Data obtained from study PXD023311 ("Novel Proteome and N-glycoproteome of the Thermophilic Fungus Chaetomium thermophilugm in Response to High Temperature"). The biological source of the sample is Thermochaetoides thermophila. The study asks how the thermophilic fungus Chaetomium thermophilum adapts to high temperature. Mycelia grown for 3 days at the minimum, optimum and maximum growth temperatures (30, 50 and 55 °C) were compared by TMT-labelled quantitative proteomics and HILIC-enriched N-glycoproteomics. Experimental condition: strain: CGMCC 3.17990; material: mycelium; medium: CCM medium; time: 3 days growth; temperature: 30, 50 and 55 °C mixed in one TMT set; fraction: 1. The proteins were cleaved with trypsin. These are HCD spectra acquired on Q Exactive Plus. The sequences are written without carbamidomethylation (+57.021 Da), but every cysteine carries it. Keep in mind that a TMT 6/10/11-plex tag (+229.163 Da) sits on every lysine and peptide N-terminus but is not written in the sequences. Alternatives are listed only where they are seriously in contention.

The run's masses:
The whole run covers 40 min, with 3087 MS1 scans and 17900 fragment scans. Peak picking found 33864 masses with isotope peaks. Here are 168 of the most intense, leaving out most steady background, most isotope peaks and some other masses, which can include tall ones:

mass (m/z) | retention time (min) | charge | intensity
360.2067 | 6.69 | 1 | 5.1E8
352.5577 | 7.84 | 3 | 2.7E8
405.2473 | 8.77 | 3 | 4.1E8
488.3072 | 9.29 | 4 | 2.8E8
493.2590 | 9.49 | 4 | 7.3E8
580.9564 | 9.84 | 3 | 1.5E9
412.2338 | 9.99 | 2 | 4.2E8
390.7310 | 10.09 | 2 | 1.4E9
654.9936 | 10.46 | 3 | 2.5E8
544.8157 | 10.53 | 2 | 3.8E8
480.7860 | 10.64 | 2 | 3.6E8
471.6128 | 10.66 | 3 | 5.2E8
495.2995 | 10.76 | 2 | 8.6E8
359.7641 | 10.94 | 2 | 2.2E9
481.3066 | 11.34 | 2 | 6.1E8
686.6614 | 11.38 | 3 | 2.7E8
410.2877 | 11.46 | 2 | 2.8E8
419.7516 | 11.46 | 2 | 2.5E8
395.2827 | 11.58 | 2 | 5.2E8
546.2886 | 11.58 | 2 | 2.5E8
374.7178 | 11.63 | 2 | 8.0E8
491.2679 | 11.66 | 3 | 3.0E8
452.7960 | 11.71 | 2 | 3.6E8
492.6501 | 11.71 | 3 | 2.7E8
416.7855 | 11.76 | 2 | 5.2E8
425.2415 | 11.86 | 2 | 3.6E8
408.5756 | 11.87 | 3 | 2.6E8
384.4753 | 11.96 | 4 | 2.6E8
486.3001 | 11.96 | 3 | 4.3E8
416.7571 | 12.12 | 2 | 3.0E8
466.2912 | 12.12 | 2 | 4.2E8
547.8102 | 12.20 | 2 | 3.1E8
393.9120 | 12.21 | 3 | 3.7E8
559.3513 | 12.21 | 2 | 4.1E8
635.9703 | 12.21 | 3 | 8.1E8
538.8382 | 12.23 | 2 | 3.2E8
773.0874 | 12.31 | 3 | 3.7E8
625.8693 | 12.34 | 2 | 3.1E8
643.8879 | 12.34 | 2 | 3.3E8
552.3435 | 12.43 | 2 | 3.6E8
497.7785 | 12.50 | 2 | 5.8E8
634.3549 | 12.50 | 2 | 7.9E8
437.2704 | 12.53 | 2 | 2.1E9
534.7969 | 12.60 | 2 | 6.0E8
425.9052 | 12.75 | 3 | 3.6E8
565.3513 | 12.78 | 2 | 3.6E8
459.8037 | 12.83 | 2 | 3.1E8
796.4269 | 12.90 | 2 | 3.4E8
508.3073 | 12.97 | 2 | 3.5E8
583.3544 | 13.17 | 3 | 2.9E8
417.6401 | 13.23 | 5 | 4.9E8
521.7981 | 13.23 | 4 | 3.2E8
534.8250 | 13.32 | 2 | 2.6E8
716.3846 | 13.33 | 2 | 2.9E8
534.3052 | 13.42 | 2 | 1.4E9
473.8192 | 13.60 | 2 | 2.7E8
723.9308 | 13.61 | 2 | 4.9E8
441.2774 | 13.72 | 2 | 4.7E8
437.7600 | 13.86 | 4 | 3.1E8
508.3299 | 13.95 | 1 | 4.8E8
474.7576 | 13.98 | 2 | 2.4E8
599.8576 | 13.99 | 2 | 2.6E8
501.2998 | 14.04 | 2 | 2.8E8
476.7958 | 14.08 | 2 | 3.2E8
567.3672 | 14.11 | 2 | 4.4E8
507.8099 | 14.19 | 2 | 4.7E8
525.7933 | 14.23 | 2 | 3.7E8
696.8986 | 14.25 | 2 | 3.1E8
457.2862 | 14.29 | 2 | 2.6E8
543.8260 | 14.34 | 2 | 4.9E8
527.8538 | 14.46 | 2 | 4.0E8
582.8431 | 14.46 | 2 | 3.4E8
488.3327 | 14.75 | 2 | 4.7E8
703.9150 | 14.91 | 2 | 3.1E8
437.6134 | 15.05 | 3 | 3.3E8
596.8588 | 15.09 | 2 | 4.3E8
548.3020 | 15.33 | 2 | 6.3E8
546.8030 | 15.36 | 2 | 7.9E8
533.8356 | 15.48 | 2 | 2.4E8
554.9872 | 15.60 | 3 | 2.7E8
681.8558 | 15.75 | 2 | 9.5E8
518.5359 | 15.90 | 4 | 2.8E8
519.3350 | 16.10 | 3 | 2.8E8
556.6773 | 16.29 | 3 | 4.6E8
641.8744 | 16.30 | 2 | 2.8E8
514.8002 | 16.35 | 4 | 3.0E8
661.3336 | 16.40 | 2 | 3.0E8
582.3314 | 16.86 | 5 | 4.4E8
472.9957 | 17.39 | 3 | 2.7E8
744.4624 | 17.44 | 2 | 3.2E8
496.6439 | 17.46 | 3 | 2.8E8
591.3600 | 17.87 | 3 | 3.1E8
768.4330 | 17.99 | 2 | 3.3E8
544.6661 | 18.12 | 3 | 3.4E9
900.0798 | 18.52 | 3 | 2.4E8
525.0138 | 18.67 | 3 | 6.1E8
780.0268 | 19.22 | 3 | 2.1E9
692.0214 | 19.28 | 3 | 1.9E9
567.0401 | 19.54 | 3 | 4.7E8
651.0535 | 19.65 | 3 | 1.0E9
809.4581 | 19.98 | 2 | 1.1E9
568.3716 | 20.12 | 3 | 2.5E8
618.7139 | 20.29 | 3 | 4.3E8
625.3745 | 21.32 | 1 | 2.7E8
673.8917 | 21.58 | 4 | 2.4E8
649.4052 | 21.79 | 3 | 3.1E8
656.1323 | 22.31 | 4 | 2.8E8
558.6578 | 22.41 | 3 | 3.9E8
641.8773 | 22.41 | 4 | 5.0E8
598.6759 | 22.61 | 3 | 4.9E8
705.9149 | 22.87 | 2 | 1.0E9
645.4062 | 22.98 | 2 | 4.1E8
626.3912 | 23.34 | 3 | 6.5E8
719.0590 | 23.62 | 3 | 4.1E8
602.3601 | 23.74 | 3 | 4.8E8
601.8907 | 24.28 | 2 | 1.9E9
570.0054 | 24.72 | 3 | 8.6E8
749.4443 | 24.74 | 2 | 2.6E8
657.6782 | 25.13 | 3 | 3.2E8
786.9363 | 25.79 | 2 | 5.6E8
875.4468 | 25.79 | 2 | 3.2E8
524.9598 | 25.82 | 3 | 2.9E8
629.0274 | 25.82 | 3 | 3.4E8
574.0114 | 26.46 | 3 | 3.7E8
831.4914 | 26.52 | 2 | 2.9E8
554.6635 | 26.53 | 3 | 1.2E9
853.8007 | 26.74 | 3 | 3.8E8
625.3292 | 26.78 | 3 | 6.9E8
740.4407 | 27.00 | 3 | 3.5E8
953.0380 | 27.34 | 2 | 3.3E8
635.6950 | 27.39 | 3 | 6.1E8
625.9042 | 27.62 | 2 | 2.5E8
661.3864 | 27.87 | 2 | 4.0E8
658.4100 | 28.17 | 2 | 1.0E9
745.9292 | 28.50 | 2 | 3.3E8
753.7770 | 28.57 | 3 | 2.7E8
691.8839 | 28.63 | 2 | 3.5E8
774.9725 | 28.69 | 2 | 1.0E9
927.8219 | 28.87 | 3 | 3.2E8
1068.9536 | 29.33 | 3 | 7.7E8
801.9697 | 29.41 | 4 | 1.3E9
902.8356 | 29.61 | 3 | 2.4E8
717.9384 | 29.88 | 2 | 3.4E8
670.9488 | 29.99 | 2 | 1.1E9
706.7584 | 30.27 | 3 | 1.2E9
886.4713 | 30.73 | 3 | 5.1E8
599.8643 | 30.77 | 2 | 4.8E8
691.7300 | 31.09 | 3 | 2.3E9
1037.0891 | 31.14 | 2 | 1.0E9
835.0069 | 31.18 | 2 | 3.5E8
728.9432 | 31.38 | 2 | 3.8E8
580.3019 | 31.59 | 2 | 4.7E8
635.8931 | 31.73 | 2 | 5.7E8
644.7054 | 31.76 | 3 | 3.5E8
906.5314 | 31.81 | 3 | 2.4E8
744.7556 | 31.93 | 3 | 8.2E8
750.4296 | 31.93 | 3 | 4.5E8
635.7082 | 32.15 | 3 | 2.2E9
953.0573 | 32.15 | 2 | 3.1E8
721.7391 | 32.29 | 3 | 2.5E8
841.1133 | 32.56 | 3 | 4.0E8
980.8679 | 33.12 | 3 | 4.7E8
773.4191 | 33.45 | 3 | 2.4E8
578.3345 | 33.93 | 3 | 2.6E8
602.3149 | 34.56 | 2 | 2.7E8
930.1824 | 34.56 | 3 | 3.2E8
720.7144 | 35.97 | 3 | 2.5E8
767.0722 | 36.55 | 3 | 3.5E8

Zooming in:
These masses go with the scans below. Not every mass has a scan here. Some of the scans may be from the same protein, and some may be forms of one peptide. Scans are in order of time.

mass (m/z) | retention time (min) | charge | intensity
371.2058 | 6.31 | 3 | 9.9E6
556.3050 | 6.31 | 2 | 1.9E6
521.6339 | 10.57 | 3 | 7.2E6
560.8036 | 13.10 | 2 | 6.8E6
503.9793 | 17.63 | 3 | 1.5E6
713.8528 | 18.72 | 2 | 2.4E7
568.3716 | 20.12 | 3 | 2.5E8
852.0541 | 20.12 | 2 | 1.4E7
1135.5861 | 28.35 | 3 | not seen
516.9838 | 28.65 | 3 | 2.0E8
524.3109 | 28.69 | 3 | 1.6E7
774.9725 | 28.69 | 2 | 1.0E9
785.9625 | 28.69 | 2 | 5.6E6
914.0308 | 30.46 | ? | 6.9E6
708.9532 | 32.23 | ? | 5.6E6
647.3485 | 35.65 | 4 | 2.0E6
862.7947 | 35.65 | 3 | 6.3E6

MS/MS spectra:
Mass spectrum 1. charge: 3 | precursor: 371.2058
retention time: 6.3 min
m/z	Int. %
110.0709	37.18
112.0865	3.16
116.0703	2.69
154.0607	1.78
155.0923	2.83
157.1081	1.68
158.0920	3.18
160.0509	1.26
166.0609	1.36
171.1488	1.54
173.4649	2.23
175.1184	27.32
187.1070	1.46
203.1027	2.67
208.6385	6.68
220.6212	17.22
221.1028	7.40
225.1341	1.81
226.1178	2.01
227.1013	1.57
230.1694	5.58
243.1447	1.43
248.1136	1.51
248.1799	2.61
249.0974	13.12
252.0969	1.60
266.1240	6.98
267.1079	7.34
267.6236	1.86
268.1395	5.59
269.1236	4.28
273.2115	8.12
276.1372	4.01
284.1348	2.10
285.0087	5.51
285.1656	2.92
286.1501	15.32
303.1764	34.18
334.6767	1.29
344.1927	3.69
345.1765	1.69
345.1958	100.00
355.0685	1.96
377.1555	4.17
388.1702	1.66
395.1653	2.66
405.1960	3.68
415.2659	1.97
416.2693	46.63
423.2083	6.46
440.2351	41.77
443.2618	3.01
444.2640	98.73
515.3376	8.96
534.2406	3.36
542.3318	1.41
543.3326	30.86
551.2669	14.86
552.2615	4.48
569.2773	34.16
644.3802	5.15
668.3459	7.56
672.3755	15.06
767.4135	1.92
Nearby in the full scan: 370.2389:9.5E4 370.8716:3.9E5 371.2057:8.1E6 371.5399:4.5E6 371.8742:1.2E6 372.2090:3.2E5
Possible peptides: {"DVVEHQR": 0.99}
Assigned peaks: {"110.0709": "imm H", "112.0865": "imm R-17", "157.1081": "y_1-18", "158.0920": "y_1-17", "175.1184": "y_1", "220.6212": "y_3^2", "230.1694": "whole tag", "249.0974": "int EH-18", "266.1240": "int HQ", "267.1079": "int EH", "276.1372": "y_4-18^2", "285.1656": "y_2-18", "286.1501": "y_2-17", "303.1764": "y_2", "334.6767": "y_5^2", "345.1958": "b_1", "377.1555": "int EHQ-18", "395.1653": "int EHQ", "416.2693": "a_2", "423.2083": "y_3-17", "440.2351": "y_3", "444.2640": "b_2", "515.3376": "a_3", "543.3326": "b_3", "551.2669": "y_4-18", "569.2773": "y_4", "644.3802": "a_4", "668.3459": "y_5", "672.3755": "b_4", "767.4135": "y_6"}

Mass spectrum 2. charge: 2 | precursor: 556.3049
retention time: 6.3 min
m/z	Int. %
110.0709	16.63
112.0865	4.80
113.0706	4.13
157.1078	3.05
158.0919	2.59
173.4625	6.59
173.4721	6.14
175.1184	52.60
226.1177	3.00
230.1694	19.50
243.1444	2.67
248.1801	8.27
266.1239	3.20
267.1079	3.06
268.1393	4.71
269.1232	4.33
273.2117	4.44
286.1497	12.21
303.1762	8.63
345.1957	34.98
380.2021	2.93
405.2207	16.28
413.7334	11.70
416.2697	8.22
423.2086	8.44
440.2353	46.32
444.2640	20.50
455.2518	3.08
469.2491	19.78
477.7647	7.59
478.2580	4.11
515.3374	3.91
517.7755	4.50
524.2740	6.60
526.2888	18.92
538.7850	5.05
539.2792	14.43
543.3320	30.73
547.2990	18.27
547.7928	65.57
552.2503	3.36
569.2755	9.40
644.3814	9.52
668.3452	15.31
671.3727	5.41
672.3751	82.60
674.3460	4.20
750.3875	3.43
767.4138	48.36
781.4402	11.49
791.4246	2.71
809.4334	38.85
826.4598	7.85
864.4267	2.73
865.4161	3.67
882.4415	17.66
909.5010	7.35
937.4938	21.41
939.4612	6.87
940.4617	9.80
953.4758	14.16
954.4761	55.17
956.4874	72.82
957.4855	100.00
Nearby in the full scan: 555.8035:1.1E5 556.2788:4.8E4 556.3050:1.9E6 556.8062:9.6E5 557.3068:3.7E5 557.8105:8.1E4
The same neutral mass as scan 1, in a different charge state and at about the same time. The peaks in common include scan 1's b_3, b_4, y_1, y_2, y_3, y_4, y_5 and y_6.
Possible peptides: {"DVVEHQR": 0.99}
Assigned peaks: {"110.0709": "imm H", "112.0865": "imm R-17", "157.1078": "y_1-18", "158.0919": "y_1-17", "175.1184": "y_1", "230.1694": "whole tag", "266.1239": "int HQ", "267.1079": "int EH", "286.1497": "y_2-17", "303.1762": "y_2", "345.1957": "b_1", "405.2207": "b_5^2", "416.2697": "a_2", "423.2086": "y_3-17", "440.2353": "y_3", "444.2640": "b_2", "469.2491": "b_6^2", "515.3374": "a_3", "543.3320": "b_3", "547.2990": "precursor-18^2", "547.7928": "precursor-17^2", "552.2503": "y_4-17", "569.2755": "y_4", "644.3814": "a_4", "668.3452": "y_5", "672.3751": "b_4", "750.3875": "y_6-17", "767.4138": "y_6", "781.4402": "a_5", "791.4246": "b_5-18", "809.4334": "b_5", "909.5010": "a_6", "937.4938": "b_6"}

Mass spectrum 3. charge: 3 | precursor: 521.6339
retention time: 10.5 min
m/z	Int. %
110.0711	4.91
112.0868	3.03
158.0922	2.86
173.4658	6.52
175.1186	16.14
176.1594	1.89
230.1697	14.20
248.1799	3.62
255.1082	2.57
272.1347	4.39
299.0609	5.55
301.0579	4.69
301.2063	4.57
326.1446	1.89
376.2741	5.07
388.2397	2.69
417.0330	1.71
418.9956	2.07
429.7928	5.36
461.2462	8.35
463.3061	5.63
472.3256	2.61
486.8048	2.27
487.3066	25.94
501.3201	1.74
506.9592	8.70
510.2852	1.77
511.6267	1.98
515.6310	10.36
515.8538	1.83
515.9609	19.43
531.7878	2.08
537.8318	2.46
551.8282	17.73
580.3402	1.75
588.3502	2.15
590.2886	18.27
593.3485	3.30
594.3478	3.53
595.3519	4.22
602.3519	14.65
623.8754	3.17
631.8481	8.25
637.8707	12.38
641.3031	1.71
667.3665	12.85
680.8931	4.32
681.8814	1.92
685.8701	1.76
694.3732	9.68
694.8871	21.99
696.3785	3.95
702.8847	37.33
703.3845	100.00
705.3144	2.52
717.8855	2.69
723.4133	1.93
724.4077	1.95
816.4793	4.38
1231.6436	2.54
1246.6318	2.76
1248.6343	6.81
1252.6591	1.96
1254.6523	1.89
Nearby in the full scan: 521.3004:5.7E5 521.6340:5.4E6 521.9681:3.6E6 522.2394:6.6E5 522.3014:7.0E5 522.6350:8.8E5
Possible peptides: {"ASLKDETANR": 0.99}
Assigned peaks: {"112.0868": "imm R-17", "158.0922": "y_1-17", "175.1186": "y_1", "230.1697": "whole tag", "272.1347": "y_2-17", "301.2063": "b_1", "388.2397": "b_2", "429.7928": "b_4^2", "461.2462": "y_4", "487.3066": "b_5^2", "501.3201": "b_3", "515.6310": "precursor-18^3", "515.9609": "precursor-17^3", "531.7878": "y_7^2", "551.8282": "b_6^2", "590.2886": "y_5", "593.3485": "b_7-18^2", "602.3519": "b_7^2", "631.8481": "y_9^2", "637.8707": "b_8^2", "694.8871": "b_9^2", "703.3845": "int KDET", "705.3144": "y_6"}

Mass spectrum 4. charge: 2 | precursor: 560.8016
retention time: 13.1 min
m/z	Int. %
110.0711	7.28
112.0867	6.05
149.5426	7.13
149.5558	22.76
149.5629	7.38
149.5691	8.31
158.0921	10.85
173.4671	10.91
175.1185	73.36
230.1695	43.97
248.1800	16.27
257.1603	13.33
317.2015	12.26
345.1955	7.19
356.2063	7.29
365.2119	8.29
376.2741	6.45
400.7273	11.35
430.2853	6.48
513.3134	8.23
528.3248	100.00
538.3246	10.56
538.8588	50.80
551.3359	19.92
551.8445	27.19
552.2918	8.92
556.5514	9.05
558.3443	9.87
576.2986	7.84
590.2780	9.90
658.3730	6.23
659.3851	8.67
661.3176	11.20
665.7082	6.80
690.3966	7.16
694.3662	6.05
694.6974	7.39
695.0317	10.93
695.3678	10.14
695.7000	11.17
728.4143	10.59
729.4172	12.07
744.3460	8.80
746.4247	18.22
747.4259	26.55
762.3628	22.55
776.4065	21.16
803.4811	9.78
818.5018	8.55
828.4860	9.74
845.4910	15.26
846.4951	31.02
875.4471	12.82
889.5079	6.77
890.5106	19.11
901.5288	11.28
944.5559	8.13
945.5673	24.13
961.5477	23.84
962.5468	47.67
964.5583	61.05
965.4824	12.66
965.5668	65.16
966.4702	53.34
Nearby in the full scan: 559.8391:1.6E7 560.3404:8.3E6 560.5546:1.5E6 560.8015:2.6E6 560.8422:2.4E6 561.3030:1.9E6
Possible peptides: {"DMNATLAR": 0.99}
Assigned peaks: {"112.0867": "imm R-17", "158.0921": "y_1-17", "175.1185": "y_1", "230.1695": "whole tag", "257.1603": "y_5-18^2", "317.2015": "a_1", "345.1955": "b_1", "513.3134": "y_5-18", "552.2918": "precursor-17^2", "590.2780": "b_3", "661.3176": "b_4", "744.3460": "b_5-18", "762.3628": "b_5", "776.4065": "y_7", "875.4471": "b_6"}

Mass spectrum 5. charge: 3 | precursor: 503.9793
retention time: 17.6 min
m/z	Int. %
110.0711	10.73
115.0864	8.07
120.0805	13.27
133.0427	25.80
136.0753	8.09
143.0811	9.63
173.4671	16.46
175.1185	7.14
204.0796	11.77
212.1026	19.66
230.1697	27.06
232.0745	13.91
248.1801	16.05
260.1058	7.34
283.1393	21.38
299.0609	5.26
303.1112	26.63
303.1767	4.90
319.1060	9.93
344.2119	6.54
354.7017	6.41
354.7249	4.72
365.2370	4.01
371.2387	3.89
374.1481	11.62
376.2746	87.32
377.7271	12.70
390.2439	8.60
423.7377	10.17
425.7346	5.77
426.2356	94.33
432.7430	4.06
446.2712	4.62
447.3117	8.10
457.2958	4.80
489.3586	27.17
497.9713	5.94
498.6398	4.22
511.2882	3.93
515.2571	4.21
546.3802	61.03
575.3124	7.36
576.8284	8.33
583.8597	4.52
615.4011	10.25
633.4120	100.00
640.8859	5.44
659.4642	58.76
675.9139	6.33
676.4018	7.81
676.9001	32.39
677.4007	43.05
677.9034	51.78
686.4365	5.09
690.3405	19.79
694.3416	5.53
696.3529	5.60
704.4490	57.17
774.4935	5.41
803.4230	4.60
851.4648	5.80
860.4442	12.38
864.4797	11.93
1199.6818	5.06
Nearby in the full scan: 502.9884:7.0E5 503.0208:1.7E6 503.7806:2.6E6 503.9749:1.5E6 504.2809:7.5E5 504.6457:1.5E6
Possible peptides: no reliable match

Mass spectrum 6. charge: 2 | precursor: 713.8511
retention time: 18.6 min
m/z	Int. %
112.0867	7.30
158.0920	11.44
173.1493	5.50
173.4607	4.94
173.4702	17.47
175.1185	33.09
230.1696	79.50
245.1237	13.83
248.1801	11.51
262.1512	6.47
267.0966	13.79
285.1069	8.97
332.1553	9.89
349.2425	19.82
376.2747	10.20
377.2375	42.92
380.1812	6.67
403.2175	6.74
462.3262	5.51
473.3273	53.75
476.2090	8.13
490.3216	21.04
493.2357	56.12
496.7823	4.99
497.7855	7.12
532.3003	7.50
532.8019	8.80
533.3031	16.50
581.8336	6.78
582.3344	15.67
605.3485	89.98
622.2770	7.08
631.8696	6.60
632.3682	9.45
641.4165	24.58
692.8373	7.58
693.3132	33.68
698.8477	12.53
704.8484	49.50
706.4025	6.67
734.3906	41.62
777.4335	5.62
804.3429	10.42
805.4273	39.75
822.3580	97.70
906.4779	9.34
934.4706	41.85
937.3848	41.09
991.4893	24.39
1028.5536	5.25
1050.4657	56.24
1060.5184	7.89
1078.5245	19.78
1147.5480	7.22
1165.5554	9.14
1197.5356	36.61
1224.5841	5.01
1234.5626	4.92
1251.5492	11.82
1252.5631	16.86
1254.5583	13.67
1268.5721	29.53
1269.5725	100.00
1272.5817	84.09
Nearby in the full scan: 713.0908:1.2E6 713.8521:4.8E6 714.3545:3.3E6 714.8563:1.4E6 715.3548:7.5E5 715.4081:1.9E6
Possible peptides: {"FLDEAEGSSSR": 0.99}
Assigned peaks: {"112.0867": "imm R-17", "158.0920": "y_1-17", "175.1185": "y_1", "230.1696": "whole tag", "245.1237": "y_2-17", "262.1512": "y_2", "332.1553": "y_3-17", "349.2425": "a_1", "377.2375": "b_1", "462.3262": "a_2", "476.2090": "y_5-17", "490.3216": "b_2", "493.2357": "y_5", "605.3485": "b_3", "622.2770": "y_6", "693.3132": "y_7", "704.8484": "precursor-18^2", "734.3906": "b_4", "777.4335": "a_5", "804.3429": "y_8-18", "805.4273": "b_5", "822.3580": "y_8", "906.4779": "a_6", "934.4706": "b_6", "937.3848": "y_9", "991.4893": "b_7", "1050.4657": "y_10", "1060.5184": "b_8-18", "1078.5245": "b_8", "1147.5480": "b_9-18", "1165.5554": "b_9"}

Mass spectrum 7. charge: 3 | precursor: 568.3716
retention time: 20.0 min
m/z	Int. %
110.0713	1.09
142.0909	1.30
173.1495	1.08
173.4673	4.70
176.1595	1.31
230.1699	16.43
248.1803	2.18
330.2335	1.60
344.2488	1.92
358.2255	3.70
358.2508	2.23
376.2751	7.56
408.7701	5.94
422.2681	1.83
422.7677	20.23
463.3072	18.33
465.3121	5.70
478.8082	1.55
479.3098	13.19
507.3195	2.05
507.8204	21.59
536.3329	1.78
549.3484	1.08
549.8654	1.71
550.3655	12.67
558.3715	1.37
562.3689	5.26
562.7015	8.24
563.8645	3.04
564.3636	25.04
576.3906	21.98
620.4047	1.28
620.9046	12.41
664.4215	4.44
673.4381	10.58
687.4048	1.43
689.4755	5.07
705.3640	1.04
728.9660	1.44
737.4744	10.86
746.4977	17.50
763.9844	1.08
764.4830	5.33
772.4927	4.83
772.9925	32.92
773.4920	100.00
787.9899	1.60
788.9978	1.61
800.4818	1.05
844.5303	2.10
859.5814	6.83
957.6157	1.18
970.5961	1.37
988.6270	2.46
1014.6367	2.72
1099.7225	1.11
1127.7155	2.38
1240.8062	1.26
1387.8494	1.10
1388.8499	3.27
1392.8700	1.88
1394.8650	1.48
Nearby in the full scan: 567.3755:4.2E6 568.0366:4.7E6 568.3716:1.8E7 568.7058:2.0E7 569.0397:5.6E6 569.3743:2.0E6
Possible peptides: {"QKELGILSK": 0.99}
Assigned peaks: {"230.1699": "whole tag", "330.2335": "a_1", "358.2255": "b_1", "358.2508": "b_2^2", "376.2751": "y_1", "422.7677": "b_3^2", "463.3072": "y_2", "479.3098": "b_4^2", "507.8204": "b_5^2", "562.3689": "precursor-18^3", "562.7015": "precursor-17^3", "564.3636": "b_6^2", "576.3906": "y_3", "620.9046": "b_7^2", "664.4215": "b_8^2", "673.4381": "y_8^2", "689.4755": "y_4", "746.4977": "y_5", "844.5303": "b_3", "859.5814": "y_6", "957.6157": "b_4", "988.6270": "y_7", "1014.6367": "b_5", "1099.7225": "a_6", "1127.7155": "b_6", "1240.8062": "b_7"}

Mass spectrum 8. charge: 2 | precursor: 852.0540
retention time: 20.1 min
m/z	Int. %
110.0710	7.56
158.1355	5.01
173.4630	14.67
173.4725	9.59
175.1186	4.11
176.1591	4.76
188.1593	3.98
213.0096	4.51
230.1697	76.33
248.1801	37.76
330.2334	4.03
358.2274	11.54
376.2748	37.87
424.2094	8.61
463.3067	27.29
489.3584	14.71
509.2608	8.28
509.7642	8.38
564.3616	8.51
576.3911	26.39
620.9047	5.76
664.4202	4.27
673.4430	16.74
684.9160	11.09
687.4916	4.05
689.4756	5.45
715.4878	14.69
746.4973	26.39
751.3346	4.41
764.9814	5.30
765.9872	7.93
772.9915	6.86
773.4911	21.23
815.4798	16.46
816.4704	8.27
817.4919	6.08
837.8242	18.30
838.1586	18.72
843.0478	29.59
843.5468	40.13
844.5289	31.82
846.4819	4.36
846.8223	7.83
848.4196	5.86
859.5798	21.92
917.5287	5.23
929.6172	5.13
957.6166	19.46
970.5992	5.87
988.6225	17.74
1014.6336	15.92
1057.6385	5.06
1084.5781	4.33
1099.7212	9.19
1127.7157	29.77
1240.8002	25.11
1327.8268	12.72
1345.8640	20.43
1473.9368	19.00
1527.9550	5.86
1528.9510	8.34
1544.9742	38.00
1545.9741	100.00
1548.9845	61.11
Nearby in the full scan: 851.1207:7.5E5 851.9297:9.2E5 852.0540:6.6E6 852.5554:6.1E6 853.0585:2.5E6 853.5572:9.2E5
Same neutral mass as scan 7, at another charge and at about the same time. Recurring here: scan 7's y_1, y_2, y_3, y_4, y_5, y_6, y_7 and y_8^2.
Possible peptides: {"QKELGILSK": 0.99}
Assigned peaks: {"230.1697": "whole tag", "330.2334": "a_1", "358.2274": "b_1", "376.2748": "y_1", "463.3067": "y_2", "564.3616": "b_6^2", "576.3911": "y_3", "620.9047": "b_7^2", "664.4202": "b_8^2", "673.4430": "y_8^2", "687.4916": "a_2", "689.4756": "y_4", "715.4878": "b_2", "746.4973": "y_5", "843.0478": "precursor-18^2", "843.5468": "precursor-17^2", "844.5289": "b_3", "859.5798": "y_6", "929.6172": "a_4", "957.6166": "b_4", "988.6225": "y_7", "1014.6336": "b_5", "1099.7212": "a_6", "1127.7157": "b_6", "1240.8002": "b_7", "1327.8268": "b_8"}

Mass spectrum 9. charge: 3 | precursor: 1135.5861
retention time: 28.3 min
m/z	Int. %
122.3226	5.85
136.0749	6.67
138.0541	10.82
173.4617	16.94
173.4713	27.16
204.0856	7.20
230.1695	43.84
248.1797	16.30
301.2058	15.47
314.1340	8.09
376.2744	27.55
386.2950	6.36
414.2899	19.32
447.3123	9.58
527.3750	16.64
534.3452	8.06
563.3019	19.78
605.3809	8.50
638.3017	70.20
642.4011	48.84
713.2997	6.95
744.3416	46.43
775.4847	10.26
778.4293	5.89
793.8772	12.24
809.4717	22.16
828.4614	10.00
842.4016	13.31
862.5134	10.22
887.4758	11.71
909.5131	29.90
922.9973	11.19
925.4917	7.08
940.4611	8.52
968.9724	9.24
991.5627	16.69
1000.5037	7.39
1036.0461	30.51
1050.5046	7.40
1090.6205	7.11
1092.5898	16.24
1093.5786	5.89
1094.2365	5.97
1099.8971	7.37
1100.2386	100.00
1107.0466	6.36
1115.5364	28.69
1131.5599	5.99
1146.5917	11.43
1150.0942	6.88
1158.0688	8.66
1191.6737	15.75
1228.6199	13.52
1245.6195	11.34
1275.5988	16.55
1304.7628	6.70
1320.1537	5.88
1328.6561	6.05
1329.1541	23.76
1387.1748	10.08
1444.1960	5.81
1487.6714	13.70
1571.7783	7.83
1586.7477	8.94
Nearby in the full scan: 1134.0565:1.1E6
Possible peptides: {"FADSRPPCDPDVPPVGYITVESGLTQK selected as M+1": 0.99}
Assigned peaks: {"136.0749": "imm Y", "230.1695": "whole tag", "376.2744": "y_1", "563.3019": "b_3", "605.3809": "y_3", "638.3017": "b_9^2", "744.3416": "b_11^2", "775.4847": "y_5", "793.8772": "b_12^2", "842.4016": "b_13^2", "862.5134": "y_6", "909.5131": "y_15^2", "940.4611": "b_15^2", "968.9724": "b_16^2", "991.5627": "y_7", "1050.5046": "b_17^2", "1090.6205": "y_8", "1107.0466": "b_18^2", "1191.6737": "y_9", "1275.5988": "b_9", "1304.7628": "y_10", "1487.6714": "b_11", "1586.7477": "b_12"}

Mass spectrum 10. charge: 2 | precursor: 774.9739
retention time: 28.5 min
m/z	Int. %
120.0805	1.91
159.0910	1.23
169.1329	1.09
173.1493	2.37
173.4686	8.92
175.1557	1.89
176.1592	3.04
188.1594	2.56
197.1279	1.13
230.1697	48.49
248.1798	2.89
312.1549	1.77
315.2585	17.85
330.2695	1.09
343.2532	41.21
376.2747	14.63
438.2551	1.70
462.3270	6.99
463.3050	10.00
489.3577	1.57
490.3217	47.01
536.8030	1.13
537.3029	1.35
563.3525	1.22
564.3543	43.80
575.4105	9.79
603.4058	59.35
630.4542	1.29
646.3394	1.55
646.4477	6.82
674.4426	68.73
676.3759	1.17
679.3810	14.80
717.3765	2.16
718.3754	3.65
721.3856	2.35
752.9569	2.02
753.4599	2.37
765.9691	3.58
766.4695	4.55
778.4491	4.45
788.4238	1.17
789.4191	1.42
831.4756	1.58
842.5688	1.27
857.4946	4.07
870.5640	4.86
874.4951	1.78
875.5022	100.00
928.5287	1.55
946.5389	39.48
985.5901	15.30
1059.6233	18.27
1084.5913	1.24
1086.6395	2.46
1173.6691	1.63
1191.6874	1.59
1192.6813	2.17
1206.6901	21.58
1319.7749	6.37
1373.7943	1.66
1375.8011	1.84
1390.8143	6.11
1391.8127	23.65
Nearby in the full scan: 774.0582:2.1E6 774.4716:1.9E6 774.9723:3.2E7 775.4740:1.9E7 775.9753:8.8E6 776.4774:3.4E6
Possible peptides: {"LFLAPVDTSK": 0.99}
Assigned peaks: {"120.0805": "imm F", "169.1329": "int PV-28", "197.1279": "int PV", "230.1697": "whole tag", "312.1549": "int PVD", "315.2585": "a_1", "343.2532": "b_1", "376.2747": "y_1", "438.2551": "y_6^2", "462.3270": "a_2", "463.3050": "y_2", "490.3217": "b_2", "564.3543": "y_3", "575.4105": "a_3", "603.4058": "b_3", "646.4477": "a_4", "674.4426": "b_4", "679.3810": "y_4", "765.9691": "precursor-18^2", "766.4695": "precursor-18^2 13C", "778.4491": "y_5", "842.5688": "a_6", "857.4946": "y_6-18", "870.5640": "b_6", "875.5022": "y_6", "928.5287": "y_7-18", "946.5389": "y_7", "985.5901": "b_7", "1059.6233": "y_8", "1086.6395": "b_8", "1173.6691": "b_9", "1206.6901": "y_9"}

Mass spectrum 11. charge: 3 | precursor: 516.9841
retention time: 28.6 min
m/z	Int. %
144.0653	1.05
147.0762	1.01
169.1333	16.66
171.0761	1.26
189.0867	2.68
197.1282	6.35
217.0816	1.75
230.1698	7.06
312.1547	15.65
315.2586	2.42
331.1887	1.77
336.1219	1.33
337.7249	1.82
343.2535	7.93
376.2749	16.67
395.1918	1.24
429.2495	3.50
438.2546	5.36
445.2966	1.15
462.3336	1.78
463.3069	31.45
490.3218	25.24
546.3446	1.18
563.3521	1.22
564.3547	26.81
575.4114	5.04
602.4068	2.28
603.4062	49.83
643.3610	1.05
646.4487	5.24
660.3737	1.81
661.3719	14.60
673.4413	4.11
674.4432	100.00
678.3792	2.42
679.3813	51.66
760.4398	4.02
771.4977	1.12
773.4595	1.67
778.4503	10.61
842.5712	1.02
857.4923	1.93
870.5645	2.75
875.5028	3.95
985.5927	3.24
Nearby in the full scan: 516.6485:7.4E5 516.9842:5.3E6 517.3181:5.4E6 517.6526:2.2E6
The same neutral mass as scan 10, at another charge and at about the same time. Shared peaks include that scan's b_7, y_1, y_2, y_3, y_4, y_5, y_6 and y_6^2.
Possible peptides: {"LFLAPVDTSK": 0.99}
Assigned peaks: {"169.1333": "int PV-28", "171.0761": "int TS-18", "189.0867": "int TS", "197.1282": "int PV", "217.0816": "int DT", "230.1698": "whole tag", "312.1547": "int PVD", "315.2586": "a_1", "331.1887": "y_4-18^2", "343.2535": "b_1", "376.2749": "y_1", "429.2495": "y_6-18^2", "438.2546": "y_6^2", "445.2966": "y_2-18", "463.3069": "y_2", "490.3218": "b_2", "546.3446": "y_3-18", "564.3547": "y_3", "575.4114": "a_3", "603.4062": "b_3", "646.4487": "a_4", "661.3719": "y_4-18", "674.4432": "b_4", "679.3813": "y_4", "760.4398": "y_5-18", "771.4977": "b_5", "778.4503": "y_5", "842.5712": "a_6", "857.4923": "y_6-18", "870.5645": "b_6", "875.5028": "y_6", "985.5927": "b_7"}

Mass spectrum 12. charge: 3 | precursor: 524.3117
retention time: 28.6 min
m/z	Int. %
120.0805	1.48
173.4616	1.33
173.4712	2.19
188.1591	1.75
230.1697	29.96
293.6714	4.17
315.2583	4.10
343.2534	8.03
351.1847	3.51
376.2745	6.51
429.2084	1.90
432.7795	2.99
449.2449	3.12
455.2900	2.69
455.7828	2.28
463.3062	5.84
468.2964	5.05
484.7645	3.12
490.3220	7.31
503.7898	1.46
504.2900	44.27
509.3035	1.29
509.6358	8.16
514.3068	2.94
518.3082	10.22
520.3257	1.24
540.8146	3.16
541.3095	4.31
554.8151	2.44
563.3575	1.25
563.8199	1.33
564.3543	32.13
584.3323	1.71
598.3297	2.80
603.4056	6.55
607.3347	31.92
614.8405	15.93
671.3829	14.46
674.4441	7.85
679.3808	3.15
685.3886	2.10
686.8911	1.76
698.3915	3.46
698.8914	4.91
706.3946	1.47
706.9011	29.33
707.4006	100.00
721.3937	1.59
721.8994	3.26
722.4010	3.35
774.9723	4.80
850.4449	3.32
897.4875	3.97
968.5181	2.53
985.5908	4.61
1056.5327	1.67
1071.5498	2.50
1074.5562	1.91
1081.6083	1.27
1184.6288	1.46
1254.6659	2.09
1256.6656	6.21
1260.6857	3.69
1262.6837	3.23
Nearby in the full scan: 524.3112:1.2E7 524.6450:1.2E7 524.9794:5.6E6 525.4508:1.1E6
Against scan 10, this peptide measures about 21.98 Da heavier. Shared peaks include scan 10's b_1, b_2, b_3, b_4, y_1, y_2 and y_3. Moved by the same mass, divided by the ion's charge: scan 10's y_6 to 897.4875, y_6^2 to 449.2449, y_7 to 968.5181, y_8 to 1081.6083.
Possible peptides: {"LFLAPVDTSK plus a sodium ion in place of a proton (+21.982 Da), site not determined": 0.90}
Assigned peaks: {"120.0805": "imm F", "230.1697": "whole tag", "315.2583": "a_1", "343.2534": "b_1", "351.1847": "y_4^2", "376.2745": "y_1", "449.2449": "y_6^2", "463.3062": "y_2", "484.7645": "y_7^2", "490.3220": "b_2", "518.3082": "precursor-18^3", "541.3095": "y_8^2", "564.3543": "y_3", "603.4056": "b_3", "614.8405": "y_9^2", "674.4441": "b_4", "897.4875": "y_6", "968.5181": "y_7", "1081.6083": "y_8"}

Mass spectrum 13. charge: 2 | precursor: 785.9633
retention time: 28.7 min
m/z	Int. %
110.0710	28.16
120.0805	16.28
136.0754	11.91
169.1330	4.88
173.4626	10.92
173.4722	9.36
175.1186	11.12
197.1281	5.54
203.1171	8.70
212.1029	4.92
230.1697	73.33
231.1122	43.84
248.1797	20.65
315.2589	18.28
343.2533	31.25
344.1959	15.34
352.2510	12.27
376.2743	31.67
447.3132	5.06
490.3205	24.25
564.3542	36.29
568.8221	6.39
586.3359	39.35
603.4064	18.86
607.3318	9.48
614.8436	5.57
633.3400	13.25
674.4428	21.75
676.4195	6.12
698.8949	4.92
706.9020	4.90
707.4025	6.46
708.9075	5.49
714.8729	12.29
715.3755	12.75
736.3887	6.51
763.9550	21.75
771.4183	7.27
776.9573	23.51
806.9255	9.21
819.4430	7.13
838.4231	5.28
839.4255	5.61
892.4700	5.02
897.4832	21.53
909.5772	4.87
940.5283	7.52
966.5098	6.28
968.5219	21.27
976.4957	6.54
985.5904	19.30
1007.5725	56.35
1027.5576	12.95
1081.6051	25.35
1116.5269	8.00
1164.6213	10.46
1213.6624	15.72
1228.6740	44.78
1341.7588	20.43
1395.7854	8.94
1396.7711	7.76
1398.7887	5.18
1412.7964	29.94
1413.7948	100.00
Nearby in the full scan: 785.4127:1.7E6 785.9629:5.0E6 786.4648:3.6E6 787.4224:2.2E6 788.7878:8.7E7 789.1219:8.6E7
The same neutral mass as scan 12, at another charge and at about the same time. Shared peaks include scan 12's b_3, b_4, y_1, y_3, y_6, y_7, y_8 and y_9^2.
Possible peptides: {"LFLAPVDTSK, carrying a sodium ion in place of a proton (+21.982 Da) at an undetermined site": 0.90}
Assigned peaks: {"120.0805": "imm F", "230.1697": "whole tag", "315.2589": "a_1", "343.2533": "b_1", "376.2743": "y_1", "490.3205": "b_2", "564.3542": "y_3", "603.4064": "b_3", "614.8436": "y_9^2", "674.4428": "b_4", "776.9573": "precursor-18^2", "897.4832": "y_6", "968.5219": "y_7", "1007.5725": "b_7", "1081.6051": "y_8", "1228.6740": "y_9"}

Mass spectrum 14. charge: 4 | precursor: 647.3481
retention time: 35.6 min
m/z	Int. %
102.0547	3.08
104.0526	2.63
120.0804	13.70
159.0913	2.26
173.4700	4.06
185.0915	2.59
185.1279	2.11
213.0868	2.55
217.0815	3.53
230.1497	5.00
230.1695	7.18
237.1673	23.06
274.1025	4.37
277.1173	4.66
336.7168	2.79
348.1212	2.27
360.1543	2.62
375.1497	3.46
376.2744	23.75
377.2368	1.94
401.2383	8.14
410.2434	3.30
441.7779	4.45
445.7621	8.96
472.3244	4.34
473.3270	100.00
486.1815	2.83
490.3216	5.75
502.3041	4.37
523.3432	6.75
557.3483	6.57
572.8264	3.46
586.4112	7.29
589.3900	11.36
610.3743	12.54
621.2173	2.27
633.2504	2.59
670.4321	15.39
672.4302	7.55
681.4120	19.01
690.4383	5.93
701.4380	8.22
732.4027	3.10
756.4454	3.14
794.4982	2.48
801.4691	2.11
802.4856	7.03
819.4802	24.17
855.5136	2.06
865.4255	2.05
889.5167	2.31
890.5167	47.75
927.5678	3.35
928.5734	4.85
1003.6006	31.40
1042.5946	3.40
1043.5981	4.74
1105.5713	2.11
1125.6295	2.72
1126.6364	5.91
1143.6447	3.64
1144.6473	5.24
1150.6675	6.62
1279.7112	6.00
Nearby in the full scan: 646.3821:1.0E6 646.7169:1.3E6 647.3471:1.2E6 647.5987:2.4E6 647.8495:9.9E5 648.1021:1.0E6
Possible peptides: {"FIVTEALFETTGDMTDLPK": 0.99}
Assigned peaks: {"102.0547": "imm E", "104.0526": "imm M", "120.0804": "imm F", "185.1279": "int AL", "217.0815": "int TD", "230.1695": "whole tag", "237.1673": "y_2^2", "274.1025": "int TGD", "277.1173": "int FE", "348.1212": "int DMT", "375.1497": "int TTGD", "376.2744": "y_1", "377.2368": "b_1", "473.3270": "y_2", "490.3216": "b_2", "586.4112": "y_3", "589.3900": "b_3", "672.4302": "b_4-18", "690.4383": "b_4", "701.4380": "y_4", "801.4691": "b_5-18", "802.4856": "y_5", "819.4802": "b_5", "890.5167": "b_6", "1003.6006": "b_7", "1105.5713": "y_8", "1150.6675": "b_8", "1279.7112": "b_9"}

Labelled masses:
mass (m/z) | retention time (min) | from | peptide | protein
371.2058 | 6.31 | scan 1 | DVVEHQR | serine C-palmitoyltransferase (G0S2L1)
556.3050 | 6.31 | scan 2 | DVVEHQR | serine C-palmitoyltransferase (G0S2L1)
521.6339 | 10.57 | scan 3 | ASLKDETANR | Methyltransferase-like protein (G0S816)
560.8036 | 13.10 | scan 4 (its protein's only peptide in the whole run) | DMNATLAR | F-box domain-containing protein (G0S8L6) (rests on one peptide)
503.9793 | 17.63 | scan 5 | unlabelled | -
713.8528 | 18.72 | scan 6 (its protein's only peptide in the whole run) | FLDEAEGSSSR | COP9 signalosome complex subunit 3 N-terminal helical repeats domain-containing protein (G0SDH0) (rests on one peptide)
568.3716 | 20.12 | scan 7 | QKELGILSK | Methyltransferase-like protein (G0S816)
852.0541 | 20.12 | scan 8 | QKELGILSK | Methyltransferase-like protein (G0S816)
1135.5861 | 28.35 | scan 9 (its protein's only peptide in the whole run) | FADSRPPCDPDVPPVGYITVESGLTQK selected as M+1 | COP9 signalosome complex subunit 3 N-terminal helical repeats domain-containing protein (G0SDH0) (rests on one peptide)
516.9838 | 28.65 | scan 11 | LFLAPVDTSK | Methyltransferase-like protein (G0S816)
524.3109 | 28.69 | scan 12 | LFLAPVDTSK with a sodium ion in place of a proton (+21.982 Da) (unlocalised) | Methyltransferase-like protein (G0S816)
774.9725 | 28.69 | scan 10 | LFLAPVDTSK | Methyltransferase-like protein (G0S816)
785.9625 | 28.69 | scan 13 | LFLAPVDTSK + a sodium ion in place of a proton (+21.982 Da) (site open) | Methyltransferase-like protein (G0S816)
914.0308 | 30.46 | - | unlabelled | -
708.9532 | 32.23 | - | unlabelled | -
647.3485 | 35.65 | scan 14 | FIVTEALFETTGDMTDLPK | serine C-palmitoyltransferase (G0S2L1)
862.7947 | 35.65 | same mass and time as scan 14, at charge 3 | FIVTEALFETTGDMTDLPK | serine C-palmitoyltransferase (G0S2L1)

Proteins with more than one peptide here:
- Scans 1, 2 and 14: 2 peptides of serine C-palmitoyltransferase (CTHT_0017610, G0S2L1, Chaetomium thermophilum). These scans cover residues 262-280 and 344-350 of its 519 residues.
- Scans 3, 7, 8, 10, 11, 12 and 13: 3 peptides of Methyltransferase-like protein (CTHT_0029030, G0S816, Chaetomium thermophilum). These scans cover residues 26-35, 107-116 and 288-296 of its 355 residues.
- Scans 6 and 9: 2 peptides of COP9 signalosome complex subunit 3 N-terminal helical repeats domain-containing protein (CTHT_0051750, G0SDH0, Chaetomium thermophilum). These scans cover residues 177-203 and 402-412 of its 509 residues.